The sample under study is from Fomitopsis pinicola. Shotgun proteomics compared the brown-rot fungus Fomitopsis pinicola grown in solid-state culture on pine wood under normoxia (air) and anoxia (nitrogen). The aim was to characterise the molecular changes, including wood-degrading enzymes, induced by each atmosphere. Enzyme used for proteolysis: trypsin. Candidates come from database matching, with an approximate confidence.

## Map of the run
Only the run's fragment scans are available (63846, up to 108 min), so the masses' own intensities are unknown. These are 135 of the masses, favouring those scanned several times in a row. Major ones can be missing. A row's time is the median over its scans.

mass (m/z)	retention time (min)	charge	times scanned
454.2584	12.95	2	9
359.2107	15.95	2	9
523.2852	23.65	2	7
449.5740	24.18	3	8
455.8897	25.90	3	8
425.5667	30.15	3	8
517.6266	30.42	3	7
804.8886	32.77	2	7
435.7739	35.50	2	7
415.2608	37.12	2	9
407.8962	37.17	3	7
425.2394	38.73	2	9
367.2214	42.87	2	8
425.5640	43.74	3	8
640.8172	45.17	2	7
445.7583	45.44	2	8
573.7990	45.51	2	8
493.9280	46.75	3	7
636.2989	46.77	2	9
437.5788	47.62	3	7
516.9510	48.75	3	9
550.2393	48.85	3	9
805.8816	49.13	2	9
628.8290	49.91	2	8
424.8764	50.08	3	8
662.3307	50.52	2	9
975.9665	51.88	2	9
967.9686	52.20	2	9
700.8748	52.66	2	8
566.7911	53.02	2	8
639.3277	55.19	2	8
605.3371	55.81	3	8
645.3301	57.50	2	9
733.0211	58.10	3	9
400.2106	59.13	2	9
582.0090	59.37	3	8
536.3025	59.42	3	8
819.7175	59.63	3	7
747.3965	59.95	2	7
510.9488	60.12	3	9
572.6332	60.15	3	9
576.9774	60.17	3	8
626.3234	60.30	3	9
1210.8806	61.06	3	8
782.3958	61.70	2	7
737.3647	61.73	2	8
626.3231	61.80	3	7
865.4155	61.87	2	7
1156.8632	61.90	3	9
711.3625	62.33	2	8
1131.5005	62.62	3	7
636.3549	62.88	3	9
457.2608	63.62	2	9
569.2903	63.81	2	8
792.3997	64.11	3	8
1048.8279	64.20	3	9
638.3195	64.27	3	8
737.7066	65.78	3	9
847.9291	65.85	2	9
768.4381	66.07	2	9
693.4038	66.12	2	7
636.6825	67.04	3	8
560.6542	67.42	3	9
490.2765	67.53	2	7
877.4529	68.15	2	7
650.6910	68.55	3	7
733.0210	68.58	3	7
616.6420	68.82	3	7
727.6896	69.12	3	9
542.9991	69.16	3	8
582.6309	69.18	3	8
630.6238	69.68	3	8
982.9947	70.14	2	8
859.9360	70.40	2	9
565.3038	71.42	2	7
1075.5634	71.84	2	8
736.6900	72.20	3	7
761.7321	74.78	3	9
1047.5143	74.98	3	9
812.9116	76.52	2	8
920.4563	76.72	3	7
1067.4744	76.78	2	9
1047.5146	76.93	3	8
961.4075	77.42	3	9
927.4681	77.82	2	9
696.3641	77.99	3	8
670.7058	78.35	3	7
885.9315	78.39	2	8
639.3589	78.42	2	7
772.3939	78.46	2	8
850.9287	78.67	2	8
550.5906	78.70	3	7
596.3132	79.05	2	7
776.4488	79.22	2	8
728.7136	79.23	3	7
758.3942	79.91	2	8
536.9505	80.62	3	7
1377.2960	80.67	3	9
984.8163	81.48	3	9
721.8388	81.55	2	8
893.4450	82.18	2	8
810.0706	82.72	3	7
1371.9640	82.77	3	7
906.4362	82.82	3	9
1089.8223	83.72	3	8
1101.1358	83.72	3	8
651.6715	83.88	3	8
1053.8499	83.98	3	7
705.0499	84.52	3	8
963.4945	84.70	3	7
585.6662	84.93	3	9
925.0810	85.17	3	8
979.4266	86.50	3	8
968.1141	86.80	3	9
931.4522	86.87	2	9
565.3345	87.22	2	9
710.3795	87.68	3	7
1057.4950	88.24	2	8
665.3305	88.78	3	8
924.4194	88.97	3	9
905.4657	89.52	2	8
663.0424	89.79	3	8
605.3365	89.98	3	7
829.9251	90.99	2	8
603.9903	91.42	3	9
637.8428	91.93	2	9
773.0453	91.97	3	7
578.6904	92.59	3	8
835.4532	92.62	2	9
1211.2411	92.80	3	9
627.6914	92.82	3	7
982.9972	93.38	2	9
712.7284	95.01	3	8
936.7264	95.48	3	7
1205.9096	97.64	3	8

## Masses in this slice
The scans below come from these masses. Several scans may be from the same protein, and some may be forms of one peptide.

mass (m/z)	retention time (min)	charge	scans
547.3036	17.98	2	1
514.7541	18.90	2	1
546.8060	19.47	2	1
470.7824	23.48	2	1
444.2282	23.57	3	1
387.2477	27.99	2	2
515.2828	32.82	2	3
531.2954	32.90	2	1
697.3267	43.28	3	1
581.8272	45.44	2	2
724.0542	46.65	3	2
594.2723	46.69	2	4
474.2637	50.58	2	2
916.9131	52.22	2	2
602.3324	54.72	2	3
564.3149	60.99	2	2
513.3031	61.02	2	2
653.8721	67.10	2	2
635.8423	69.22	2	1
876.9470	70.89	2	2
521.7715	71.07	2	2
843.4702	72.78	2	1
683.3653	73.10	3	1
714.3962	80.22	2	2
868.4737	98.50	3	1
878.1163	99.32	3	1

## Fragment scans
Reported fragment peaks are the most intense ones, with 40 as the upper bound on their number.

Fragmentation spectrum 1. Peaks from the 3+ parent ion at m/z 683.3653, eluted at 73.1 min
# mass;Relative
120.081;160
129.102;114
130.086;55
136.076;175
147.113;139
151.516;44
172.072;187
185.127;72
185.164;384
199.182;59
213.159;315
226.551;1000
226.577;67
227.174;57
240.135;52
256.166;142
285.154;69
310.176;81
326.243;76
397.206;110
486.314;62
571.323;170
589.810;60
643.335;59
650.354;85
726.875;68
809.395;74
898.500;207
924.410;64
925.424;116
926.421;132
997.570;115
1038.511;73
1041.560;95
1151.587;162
Labelled peaks: 147.113 y1+; 310.176 y2+; 397.206 y3+; 643.335 y5+; 1041.560 y9+; 589.810 y10++; 172.072 b2+; 285.154 b3+; 129.102 y1-H2O+; 130.086 y1-NH3+; 120.081 immonium F; 136.076 immonium Y
Proposed sequence: GNLQSLGLSHGELVFVSYK, 0.90

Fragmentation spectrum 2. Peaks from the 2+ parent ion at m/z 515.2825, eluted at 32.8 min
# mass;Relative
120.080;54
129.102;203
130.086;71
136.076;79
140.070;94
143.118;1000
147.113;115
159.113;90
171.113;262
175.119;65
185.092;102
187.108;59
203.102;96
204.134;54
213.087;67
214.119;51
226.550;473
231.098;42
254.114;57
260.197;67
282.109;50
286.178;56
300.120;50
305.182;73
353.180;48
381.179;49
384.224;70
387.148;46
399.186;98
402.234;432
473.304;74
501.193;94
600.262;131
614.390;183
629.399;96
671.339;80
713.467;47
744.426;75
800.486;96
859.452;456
Labelled peaks: 147.113 y1+; 260.197 y2+; 473.304 y4+; 629.399 y6+; 744.426 y7+; 859.452 y8+; 171.113 b2+; 129.102 y1-H2O+; 130.086 y1-NH3+; 143.118 a2+; 214.119 internal VN; 387.148 internal VDDG
Proposed sequence: AVDDGVNVIK, 0.99
Probably mixed in: ETSVVLPTGK (2+, m/z 515.79): 204.134 y2+; 231.098 b2+; 305.182 y3+; 402.234 y4+; 614.390 y6+; 800.486 y8+

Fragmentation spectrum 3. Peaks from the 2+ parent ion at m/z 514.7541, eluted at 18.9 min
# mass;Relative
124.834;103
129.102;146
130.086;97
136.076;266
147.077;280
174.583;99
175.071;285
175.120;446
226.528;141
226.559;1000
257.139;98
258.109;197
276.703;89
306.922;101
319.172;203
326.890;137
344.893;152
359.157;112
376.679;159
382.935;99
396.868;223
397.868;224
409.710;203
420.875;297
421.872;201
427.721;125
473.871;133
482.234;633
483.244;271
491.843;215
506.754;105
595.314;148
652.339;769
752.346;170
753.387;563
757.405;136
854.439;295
Labelled peaks: 175.120 y1+; 319.172 y3+; 482.234 y4+; 595.314 y5+; 652.339 y6+; 753.387 y7+; 854.439 y8+; 427.721 y8++; 175.071 b2+; 258.109 b3-H2O+; 359.157 b4-H2O+; 147.077 a2+; 136.076 immonium Y
Proposed sequence: SSTTGLYGSR, 0.99

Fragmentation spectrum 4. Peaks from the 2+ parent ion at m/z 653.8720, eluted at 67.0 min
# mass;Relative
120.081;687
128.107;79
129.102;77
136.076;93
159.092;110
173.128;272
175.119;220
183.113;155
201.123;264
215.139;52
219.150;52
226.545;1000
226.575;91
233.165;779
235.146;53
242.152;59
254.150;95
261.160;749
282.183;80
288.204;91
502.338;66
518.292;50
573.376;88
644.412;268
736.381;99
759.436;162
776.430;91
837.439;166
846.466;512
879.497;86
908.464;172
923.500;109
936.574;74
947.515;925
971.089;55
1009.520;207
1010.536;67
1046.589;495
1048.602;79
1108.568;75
Labelled peaks: 175.119 y1+; 288.204 y2+; 502.338 y4+; 573.376 y5+; 644.412 y6+; 759.436 y7+; 846.466 y8+; 947.515 y9+; 1046.589 y10+; 261.160 b2+; 233.165 a2+; 173.128 internal VT-CO; 183.113 internal VT-H2O; 201.123 internal VT; 215.139 internal TI; 120.081 immonium F
Proposed sequence: LFVTSDAATIIR, 0.99

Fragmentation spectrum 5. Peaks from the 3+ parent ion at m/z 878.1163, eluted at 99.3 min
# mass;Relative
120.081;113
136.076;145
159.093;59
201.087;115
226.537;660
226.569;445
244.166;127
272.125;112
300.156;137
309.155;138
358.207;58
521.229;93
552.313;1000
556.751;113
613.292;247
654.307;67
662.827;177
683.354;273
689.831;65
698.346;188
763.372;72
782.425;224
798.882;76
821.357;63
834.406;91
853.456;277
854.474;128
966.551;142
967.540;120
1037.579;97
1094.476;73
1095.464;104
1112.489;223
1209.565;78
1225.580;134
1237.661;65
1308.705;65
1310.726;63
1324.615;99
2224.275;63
Labelled peaks: 244.166 y2+; 358.207 y3+; 552.313 y5+; 683.354 y6+; 782.425 y7+; 853.456 y8+; 966.551 y9+; 1037.579 y10+; 1237.661 y12+; 1308.705 y13+; 1112.489 b10+; 1225.580 b11+; 1094.476 b10-H2O+; 1095.464 b10-NH3+; 201.087 internal AE; 272.125 internal AEA; 300.156 internal VAE; 309.155 internal PPN; 136.076 immonium Y
Proposed sequence: QYGYEDTLAALVAEAALAVMPPNPK, 0.99

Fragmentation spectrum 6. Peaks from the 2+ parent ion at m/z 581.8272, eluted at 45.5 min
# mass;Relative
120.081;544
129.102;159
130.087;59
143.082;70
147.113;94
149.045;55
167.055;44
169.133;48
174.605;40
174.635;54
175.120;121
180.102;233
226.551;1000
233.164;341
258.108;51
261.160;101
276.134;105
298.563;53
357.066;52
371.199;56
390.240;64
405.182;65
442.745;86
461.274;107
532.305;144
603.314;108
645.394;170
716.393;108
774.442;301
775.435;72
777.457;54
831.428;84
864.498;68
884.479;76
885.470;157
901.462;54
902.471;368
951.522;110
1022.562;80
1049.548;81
Labelled peaks: 147.113 y1+; 390.240 y4+; 461.274 y5+; 532.305 y6+; 645.394 y7+; 774.442 y8+; 1049.548 y10+; 261.160 b2+; 129.102 y1-H2O+; 130.087 y1-NH3+; 884.479 y9-H2O+; 885.470 y9-NH3+; 442.745 y9-H2O++; 233.164 a2+; 143.082 internal AA; 258.108 internal QE; 276.134 internal FQ; 120.081 immonium F
Proposed sequence: IFQEIAASGVK, 0.99

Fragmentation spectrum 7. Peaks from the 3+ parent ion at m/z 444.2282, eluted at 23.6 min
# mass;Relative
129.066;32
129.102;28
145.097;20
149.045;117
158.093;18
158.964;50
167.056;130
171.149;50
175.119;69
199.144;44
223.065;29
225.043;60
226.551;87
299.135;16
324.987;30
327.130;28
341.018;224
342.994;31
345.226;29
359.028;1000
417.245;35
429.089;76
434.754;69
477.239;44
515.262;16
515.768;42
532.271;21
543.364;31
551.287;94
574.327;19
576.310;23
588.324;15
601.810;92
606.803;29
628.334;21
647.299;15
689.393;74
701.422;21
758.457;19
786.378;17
Labelled peaks: 175.119 y1+; 417.245 y3+; 532.271 y4+; 647.299 y5+; 515.768 y8++; 551.287 y9++; 601.810 y10++; 129.066 b2+; 158.093 y1-NH3+
Proposed sequence: GATANRLDDLER, 0.99

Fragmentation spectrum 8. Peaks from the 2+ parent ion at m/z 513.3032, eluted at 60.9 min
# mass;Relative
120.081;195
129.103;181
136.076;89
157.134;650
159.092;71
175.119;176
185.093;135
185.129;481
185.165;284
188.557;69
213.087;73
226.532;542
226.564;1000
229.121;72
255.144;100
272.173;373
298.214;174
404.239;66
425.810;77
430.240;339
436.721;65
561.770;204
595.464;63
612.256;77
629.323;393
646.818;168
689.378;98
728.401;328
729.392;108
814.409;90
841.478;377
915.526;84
Labelled peaks: 175.119 y1+; 272.173 y2+; 629.323 y5+; 728.401 y6+; 841.478 y7+; 185.129 b2+; 298.214 b3+; 255.144 y2-NH3+; 157.134 a2+
Proposed sequence: AILVDLEPR, 0.99

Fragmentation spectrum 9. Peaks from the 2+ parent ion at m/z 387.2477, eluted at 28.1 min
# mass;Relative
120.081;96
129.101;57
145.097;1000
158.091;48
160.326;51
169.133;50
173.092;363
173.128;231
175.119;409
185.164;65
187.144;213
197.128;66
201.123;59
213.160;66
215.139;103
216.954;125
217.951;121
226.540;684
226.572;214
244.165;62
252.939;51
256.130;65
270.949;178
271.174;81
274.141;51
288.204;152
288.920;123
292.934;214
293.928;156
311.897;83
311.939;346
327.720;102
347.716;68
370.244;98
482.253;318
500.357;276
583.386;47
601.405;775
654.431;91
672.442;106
Labelled peaks: 175.119 y1+; 288.204 y2+; 500.357 y4+; 601.405 y5+; 672.442 y6+; 173.092 b2+; 274.141 b3+; 158.091 y1-NH3+; 271.174 y2-NH3+; 370.244 y3-NH3+; 654.431 y6-H2O+; 327.720 y6-H2O++; 256.130 b3-H2O+; 145.097 a2+; 185.164 internal IV-CO; 187.144 internal TI-CO; 197.128 internal TI-H2O; 213.160 internal IV; 215.139 internal TI
Proposed sequence: TATIVLR, 0.80 or none of these, 0.20

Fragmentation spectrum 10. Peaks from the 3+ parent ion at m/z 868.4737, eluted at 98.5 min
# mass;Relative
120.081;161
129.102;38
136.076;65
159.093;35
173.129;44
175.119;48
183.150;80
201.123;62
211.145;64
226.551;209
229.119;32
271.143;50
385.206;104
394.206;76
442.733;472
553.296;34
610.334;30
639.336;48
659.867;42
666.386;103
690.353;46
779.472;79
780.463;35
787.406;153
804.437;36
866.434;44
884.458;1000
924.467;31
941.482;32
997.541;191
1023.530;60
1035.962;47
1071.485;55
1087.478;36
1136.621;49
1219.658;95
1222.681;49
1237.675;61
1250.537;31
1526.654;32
Labelled peaks: no ion series assigned
Proposed sequence: unknown

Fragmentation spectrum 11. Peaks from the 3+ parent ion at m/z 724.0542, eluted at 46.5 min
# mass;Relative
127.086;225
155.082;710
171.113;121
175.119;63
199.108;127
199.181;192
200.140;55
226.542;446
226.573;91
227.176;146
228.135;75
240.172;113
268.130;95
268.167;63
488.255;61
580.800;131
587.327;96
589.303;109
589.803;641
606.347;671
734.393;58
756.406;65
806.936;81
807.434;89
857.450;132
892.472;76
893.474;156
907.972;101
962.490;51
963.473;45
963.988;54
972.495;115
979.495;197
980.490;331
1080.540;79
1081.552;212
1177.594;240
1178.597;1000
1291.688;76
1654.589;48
Labelled peaks: 175.119 y1+; 606.347 y11++; 756.406 y14++; 857.450 y16++; 907.972 y17++; 972.495 y18++; 227.176 b2+; 963.988 y18-NH3++; 199.181 a2+
Proposed sequence: ILETTTNADPSTLAISNRPR, 0.90
Probably mixed in: GPIPTSGTFVNQAR (2+, m/z 722.88): 155.082 b2+; 268.167 b3+; 488.255 y4+; 587.327 y5+; 734.393 y6+; 979.495 y9+; 1080.540 y10+; 1177.594 y11+

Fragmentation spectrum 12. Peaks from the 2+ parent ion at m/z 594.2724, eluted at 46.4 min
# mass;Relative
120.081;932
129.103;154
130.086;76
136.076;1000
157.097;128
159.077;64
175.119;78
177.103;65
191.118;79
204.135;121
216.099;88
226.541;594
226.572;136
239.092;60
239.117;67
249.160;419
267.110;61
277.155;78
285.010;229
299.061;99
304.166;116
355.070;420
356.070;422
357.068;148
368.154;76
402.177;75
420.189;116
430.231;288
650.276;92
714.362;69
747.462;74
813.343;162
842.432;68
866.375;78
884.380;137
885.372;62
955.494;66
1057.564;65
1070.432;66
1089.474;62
Labelled peaks: 420.189 y3+; 650.276 y5+; 813.343 y6+; 884.380 y7+; 157.097 b2+; 304.166 b3+; 402.177 y3-H2O+; 866.375 y7-H2O+; 129.103 a2+; 267.110 internal EH; 368.154 internal TEH; 120.081 immonium F; 136.076 immonium Y
Proposed sequence: VGFAYTEHTY, 0.99

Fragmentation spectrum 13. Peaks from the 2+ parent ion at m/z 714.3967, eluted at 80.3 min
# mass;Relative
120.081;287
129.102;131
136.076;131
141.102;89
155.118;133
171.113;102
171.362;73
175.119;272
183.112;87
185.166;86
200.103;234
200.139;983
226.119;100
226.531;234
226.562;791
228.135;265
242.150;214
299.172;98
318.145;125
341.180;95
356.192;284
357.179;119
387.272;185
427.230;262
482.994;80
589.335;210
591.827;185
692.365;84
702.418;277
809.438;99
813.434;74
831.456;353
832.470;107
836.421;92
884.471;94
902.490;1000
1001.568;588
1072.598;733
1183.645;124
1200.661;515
Labelled peaks: 175.119 y1+; 387.272 y3+; 589.335 y5+; 702.418 y6+; 831.456 y7+; 902.490 y8+; 1001.568 y9+; 1072.598 y10+; 1200.661 y11+; 228.135 b2+; 356.192 b3+; 427.230 b4+; 813.434 y7-H2O+; 884.471 y8-H2O+; 1183.645 y11-NH3+; 591.827 y11-H2O++; 200.139 a2+; 171.113 internal AV; 200.103 internal QA; 242.150 internal IQ; 299.172 internal QAV
Proposed sequence: NIQAVAELSDLVR, 0.99

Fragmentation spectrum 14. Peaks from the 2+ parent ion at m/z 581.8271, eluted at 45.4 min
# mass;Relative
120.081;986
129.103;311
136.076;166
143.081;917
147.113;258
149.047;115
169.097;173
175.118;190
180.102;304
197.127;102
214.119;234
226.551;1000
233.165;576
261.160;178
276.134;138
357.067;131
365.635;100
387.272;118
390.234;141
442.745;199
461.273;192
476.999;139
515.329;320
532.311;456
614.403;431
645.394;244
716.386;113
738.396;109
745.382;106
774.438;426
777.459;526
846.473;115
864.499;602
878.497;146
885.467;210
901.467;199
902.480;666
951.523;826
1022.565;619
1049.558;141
Same precursor as scan 6 and at about the same time. Shared peaks include scan 6's b2+, y1+, y4+, y5+, y6+, y7+, y8+ and y10+.
Labelled peaks: 147.113 y1+; 390.234 y4+; 461.273 y5+; 532.311 y6+; 645.394 y7+; 774.438 y8+; 1049.558 y10+; 261.160 b2+; 129.103 y1-H2O+; 885.467 y9-NH3+; 442.745 y9-H2O++; 233.165 a2+; 120.081 immonium F
Proposed sequence: IFQEIAASGVK, 0.99
Probably mixed in: AAASSYVQLVR (2+, m/z 582.82): 143.081 b2+; 175.118 y1+; 214.119 b3+; 387.272 y3+; 515.329 y4+; 614.403 y5+; 777.459 y6+; 864.499 y7+; 951.523 y8+; 1022.565 y9+

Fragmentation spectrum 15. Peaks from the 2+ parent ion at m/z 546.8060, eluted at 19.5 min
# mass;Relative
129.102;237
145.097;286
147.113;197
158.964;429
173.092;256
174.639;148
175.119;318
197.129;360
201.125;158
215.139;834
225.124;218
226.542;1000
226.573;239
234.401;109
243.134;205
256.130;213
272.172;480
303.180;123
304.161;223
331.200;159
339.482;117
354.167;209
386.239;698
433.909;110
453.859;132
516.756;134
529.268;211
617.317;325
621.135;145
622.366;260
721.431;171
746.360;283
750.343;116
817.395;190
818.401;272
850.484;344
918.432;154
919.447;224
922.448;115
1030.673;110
Labelled peaks: 147.113 y1+; 386.239 y4+; 622.366 y6+; 721.431 y7+; 850.484 y8+; 243.134 b2+; 129.102 y1-H2O+; 201.125 y2-NH3+; 303.180 y6-NH3++; 225.124 b2-H2O+; 354.167 b3-H2O+; 215.139 a2+
Proposed sequence: EIEVVHPAAK, 0.99

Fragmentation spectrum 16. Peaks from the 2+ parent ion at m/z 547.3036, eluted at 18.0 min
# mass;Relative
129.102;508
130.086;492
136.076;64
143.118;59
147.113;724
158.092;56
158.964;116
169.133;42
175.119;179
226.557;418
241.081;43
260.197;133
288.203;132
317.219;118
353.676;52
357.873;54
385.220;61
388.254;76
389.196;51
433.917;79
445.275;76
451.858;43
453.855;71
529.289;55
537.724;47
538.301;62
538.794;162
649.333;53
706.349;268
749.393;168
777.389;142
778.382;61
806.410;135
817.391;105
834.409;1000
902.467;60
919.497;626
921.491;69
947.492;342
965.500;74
Labelled peaks: 147.113 y1+; 260.197 y2+; 317.219 y3+; 388.254 y4+; 445.275 y5+; 385.220 b3+; 649.333 b5+; 706.349 b6+; 353.676 b6++; 777.389 b7+; 389.196 b7++; 834.409 b8+; 947.492 b9+; 129.102 y1-H2O+; 130.086 y1-NH3+; 919.497 y9-H2O+; 817.391 b8-NH3+; 749.393 a7+; 806.410 a8+; 538.301 parent-H2O++; 538.794 parent-NH3++; 136.076 immonium Y
Proposed sequence: RVETYGAGLK, 0.99

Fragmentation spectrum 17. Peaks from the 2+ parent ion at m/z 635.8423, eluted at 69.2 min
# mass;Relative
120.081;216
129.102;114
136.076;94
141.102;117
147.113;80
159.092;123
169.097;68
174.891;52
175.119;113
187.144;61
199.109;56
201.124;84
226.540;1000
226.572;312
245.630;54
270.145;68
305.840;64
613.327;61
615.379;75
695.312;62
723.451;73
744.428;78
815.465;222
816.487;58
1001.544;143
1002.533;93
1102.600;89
Labelled peaks: 175.119 y1+; 615.379 y5+; 744.428 y6+; 815.465 y7+; 1001.544 y8+; 1102.600 y9+; 169.097 b2+; 270.145 b3+; 141.102 a2+; 159.092 immonium W
Proposed sequence: APTWAEVEVLR, 0.99

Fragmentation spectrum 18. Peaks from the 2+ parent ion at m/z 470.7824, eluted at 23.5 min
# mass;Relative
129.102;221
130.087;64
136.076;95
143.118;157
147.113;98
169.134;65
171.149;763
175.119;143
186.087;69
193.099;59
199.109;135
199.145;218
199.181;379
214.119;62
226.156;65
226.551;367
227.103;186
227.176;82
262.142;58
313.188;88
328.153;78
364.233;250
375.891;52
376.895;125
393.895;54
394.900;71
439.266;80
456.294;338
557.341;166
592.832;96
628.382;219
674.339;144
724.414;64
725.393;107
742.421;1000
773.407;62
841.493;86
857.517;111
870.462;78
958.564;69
Labelled peaks: 175.119 y1+; 456.294 y4+; 557.341 y5+; 628.382 y6+; 742.421 y7+; 841.493 y8+; 199.145 b2+; 313.188 b3+; 439.266 y4-NH3+; 724.414 y7-H2O+; 725.393 y7-NH3+; 171.149 a2+; 186.087 internal NA; 199.109 internal TP; 214.119 internal VN
Proposed sequence: VVNATPLAR, 0.99

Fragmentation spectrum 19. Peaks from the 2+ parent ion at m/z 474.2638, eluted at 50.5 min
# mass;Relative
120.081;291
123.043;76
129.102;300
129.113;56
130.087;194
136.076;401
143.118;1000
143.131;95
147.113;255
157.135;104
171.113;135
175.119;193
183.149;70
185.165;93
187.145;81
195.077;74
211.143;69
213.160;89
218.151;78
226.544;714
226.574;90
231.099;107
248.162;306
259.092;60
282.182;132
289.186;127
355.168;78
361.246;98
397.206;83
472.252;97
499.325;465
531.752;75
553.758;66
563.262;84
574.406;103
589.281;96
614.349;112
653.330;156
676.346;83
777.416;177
Labelled peaks: 147.113 y1+; 218.151 y2+; 289.186 y3+; 499.325 y5+; 614.349 y6+; 777.416 y7+; 171.113 b2+; 129.102 y1-H2O+; 130.087 y1-NH3+; 143.118 a2+; 183.149 internal PL-CO; 211.143 internal PL; 282.182 internal PLA; 397.206 internal DPLA; 136.076 immonium Y
Proposed sequence: GIYDPLAAK, 0.99

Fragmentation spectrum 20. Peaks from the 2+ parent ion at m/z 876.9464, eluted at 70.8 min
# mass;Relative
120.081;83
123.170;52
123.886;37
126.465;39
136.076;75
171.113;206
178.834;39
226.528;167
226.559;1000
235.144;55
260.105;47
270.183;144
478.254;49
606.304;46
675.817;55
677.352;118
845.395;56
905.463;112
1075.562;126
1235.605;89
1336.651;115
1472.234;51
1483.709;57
Labelled peaks: 478.254 y4+; 606.304 y5+; 677.352 y6+; 905.463 y8+; 1075.562 y10+; 1235.605 y11+; 1336.651 y12+; 1483.709 y13+; 171.113 b2+; 270.183 b3+; 120.081 immonium F
Proposed sequence: VAVFTC(+57.02)GLDIAQTETK, 0.99

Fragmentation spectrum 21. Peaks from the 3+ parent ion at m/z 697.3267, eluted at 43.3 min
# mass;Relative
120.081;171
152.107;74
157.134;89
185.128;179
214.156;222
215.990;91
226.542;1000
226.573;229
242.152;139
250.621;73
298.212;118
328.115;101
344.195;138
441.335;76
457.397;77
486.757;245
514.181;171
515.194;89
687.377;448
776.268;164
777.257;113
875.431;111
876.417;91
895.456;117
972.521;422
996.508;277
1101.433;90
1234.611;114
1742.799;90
Labelled peaks: 687.377 y6+; 344.195 y6++; 972.521 y9+; 486.757 y9++; 1234.611 y11+; 242.152 b2+; 1101.433 b10-NH3+; 214.156 a2+; 328.115 internal PDD; 514.181 internal PDDAD; 120.081 immonium F
Proposed sequence: QLTPDDADFDPSTPGEKTR, 0.60 or none of these, 0.40

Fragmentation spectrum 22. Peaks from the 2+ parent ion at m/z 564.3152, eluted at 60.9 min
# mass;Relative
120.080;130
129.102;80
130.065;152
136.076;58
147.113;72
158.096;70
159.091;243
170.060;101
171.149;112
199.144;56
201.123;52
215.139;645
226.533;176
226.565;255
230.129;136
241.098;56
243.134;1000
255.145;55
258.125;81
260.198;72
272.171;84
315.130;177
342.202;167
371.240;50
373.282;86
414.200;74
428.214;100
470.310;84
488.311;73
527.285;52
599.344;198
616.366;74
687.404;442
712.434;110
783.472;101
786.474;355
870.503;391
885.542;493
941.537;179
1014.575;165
Labelled peaks: 272.171 y2+; 371.240 y3+; 470.310 y4+; 599.344 y5+; 712.434 y6+; 783.472 y7+; 870.503 y8+; 941.537 y9+; 258.125 b2+; 255.145 y2-NH3+; 230.129 a2+; 342.202 internal LEV; 159.091 immonium W
Proposed sequence: WASALEVVPR, 0.99

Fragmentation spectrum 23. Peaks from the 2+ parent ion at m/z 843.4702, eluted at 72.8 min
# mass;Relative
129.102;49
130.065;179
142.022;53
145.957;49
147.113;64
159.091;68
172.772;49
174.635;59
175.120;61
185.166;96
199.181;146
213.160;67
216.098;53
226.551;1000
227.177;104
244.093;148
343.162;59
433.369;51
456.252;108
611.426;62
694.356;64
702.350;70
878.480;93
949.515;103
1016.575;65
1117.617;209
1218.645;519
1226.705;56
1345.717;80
Labelled peaks: 147.113 y1+; 1016.575 y9+; 1117.617 y10+; 1345.717 y12+; 213.160 b2+; 456.252 b4+; 129.102 y1-H2O+; 185.166 a2+
Proposed sequence: IVQDITEDQGLTLLK, 0.90
Probably mixed in: IINEPTAAAIAYGLDR (2+, m/z 844.45): 175.120 y1+; 227.177 b2+; 694.356 y6+; 878.480 y8+; 949.515 y9+; 1218.645 y12+

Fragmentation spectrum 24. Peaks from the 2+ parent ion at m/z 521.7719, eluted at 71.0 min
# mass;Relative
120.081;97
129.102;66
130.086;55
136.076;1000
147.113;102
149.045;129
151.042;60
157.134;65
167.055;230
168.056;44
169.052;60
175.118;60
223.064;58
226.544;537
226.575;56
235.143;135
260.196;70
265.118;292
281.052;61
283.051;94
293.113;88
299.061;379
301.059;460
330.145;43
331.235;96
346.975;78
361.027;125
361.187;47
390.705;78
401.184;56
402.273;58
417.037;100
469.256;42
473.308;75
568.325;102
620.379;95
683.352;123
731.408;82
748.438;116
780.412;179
Labelled peaks: 175.118 y1+; 469.256 y3+; 568.325 y4+; 683.352 y5+; 780.412 y6+; 390.705 y6++; 235.143 a2+; 120.081 immonium F; 136.076 immonium Y
Proposed sequence: YVPDVFFR, 0.99

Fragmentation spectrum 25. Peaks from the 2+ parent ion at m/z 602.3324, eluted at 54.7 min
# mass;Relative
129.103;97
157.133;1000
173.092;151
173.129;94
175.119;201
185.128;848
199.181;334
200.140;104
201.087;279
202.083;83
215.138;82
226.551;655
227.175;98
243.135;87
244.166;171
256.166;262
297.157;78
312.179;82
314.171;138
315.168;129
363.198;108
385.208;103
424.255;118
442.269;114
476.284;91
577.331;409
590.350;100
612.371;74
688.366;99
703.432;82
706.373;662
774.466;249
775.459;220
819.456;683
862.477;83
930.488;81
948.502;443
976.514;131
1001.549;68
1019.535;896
Labelled peaks: 175.119 y1+; 363.198 y3+; 476.284 y4+; 577.331 y5+; 706.373 y6+; 819.456 y7+; 948.502 y8+; 1019.535 y9+; 185.128 b2+; 256.166 b3+; 385.208 b4+; 688.366 y6-H2O+; 930.488 y8-H2O+; 157.133 a2+; 173.092 internal AE-CO; 201.087 internal AE; 215.138 internal TL; 243.135 internal EL; 314.171 internal LAE
Proposed sequence: ALAELETLSTR, 0.99

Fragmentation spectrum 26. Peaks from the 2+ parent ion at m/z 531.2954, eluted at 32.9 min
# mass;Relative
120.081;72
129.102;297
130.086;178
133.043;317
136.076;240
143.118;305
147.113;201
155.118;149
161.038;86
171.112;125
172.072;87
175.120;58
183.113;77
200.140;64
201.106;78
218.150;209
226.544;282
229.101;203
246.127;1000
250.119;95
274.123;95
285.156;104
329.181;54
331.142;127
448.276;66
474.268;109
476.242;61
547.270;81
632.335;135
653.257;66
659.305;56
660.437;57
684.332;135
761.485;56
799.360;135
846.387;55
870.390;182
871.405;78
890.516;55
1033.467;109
Labelled peaks: 147.113 y1+; 448.276 y4+; 660.437 y6+; 761.485 y7+; 890.516 y8+; 172.072 b2+; 129.102 y1-H2O+; 130.086 y1-NH3+; 684.332 b7-NH3+
Proposed sequence: GNETLVSTIK, 0.90
Probably mixed in: C(+57.02)LGLNYADHAEEAK (3+, m/z 530.91): 218.150 y2+; 274.123 b2+; 331.142 b3+; 547.270 y5+; 799.360 y7+; 870.390 y8+; 1033.467 y9+

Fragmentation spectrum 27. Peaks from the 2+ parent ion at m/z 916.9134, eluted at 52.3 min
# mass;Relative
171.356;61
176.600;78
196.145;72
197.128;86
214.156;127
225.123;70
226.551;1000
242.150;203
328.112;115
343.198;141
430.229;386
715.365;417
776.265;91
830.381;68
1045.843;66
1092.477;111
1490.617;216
Labelled peaks: 430.229 y4+; 715.365 y7+; 830.381 y8+; 1092.477 y10+; 1490.617 y14+; 242.150 b2+; 343.198 b3+; 225.123 b2-NH3+; 214.156 a2+; 328.112 internal PDD
Proposed sequence: QLTPDDADFDPSTPGEK, 0.90

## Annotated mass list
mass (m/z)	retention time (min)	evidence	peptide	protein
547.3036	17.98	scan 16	RVETYGAGLK	CCT-theta (S8FW55)
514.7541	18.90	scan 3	SSTTGLYGSR	Nuclear protein localization protein 4 (S8G259)
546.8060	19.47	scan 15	EIEVVHPAAK	CCT-theta (S8FW55)
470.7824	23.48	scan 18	VVNATPLAR	CCT-theta (S8FW55)
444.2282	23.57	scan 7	GATANRLDDLER	CCT-theta (S8FW55)
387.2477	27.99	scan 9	TATIVLR (uncertain)	CCT-theta (S8FW55), if the peptide is right
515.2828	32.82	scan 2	AVDDGVNVIK	CCT-theta (S8FW55)
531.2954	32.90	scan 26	GNETLVSTIK	Nuclear protein localization protein 4 (S8G259)
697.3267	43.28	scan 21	QLTPDDADFDPSTPGEKTR (uncertain)	CCT-theta (S8FW55), if the peptide is right
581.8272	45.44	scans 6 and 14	IFQEIAASGVK	CCT-theta (S8FW55)
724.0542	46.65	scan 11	ILETTTNADPSTLAISNRPR	Nuclear protein localization protein 4 (S8G259)
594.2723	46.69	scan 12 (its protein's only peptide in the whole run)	VGFAYTEHTY	Peptidase A1 domain-containing protein (S8FXC4) (rests on one peptide)
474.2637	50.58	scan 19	GIYDPLAAK	CCT-theta (S8FW55)
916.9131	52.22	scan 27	QLTPDDADFDPSTPGEK	CCT-theta (S8FW55)
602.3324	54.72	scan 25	ALAELETLSTR	CCT-theta (S8FW55)
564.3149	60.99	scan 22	WASALEVVPR	CCT-theta (S8FW55)
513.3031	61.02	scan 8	AILVDLEPR	Tubulin gamma chain (A0A165U0N5)
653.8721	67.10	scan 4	LFVTSDAATIIR	CCT-theta (S8FW55)
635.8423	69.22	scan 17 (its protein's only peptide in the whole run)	APTWAEVEVLR	Peptidase M20 domain-containing protein 2 (S8FXD9) (rests on one peptide)
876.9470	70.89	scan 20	VAVFTC(+57.02)GLDIAQTETK	CCT-theta (S8FW55)
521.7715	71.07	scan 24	YVPDVFFR	Nuclear protein localization protein 4 (S8G259)
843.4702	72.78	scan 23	IVQDITEDQGLTLLK	Xylanolytic transcriptional activator regulatory domain-containing protein (S8F6I0)
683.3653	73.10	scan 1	GNLQSLGLSHGELVFVSYK	Nuclear protein localization protein 4 (S8G259)
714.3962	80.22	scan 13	NIQAVAELSDLVR	CCT-theta (S8FW55)
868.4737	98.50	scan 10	unlabelled	-
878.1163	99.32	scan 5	QYGYEDTLAALVAEAALAVMPPNPK	CCT-theta (S8FW55)

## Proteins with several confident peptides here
- Scans 1, 3, 11, 24 and 26: 5 peptides of Nuclear protein localization protein 4 (FOMPIDRAFT_1028149, S8G259, Fomitopsis schrenkii). These scans cover residues 29-77, 370-379 and 436-443 of its 664 residues.
- Scans 2, 4, 5, 6, 7, 13, 14, 15, 16, 18, 19, 20, 22, 25 and 27: 14 peptides of CCT-theta (FOMPIDRAFT_1143744, S8FW55, Fomitopsis schrenkii). These scans cover residues 31-43, 62-83, 138-148, 171-195, 239-254, 279-289, 327-335, 365-381, 391-412, 434-443, 453-462 and 511-519 of its 561 residues. Scans 9 and 21 may belong here too.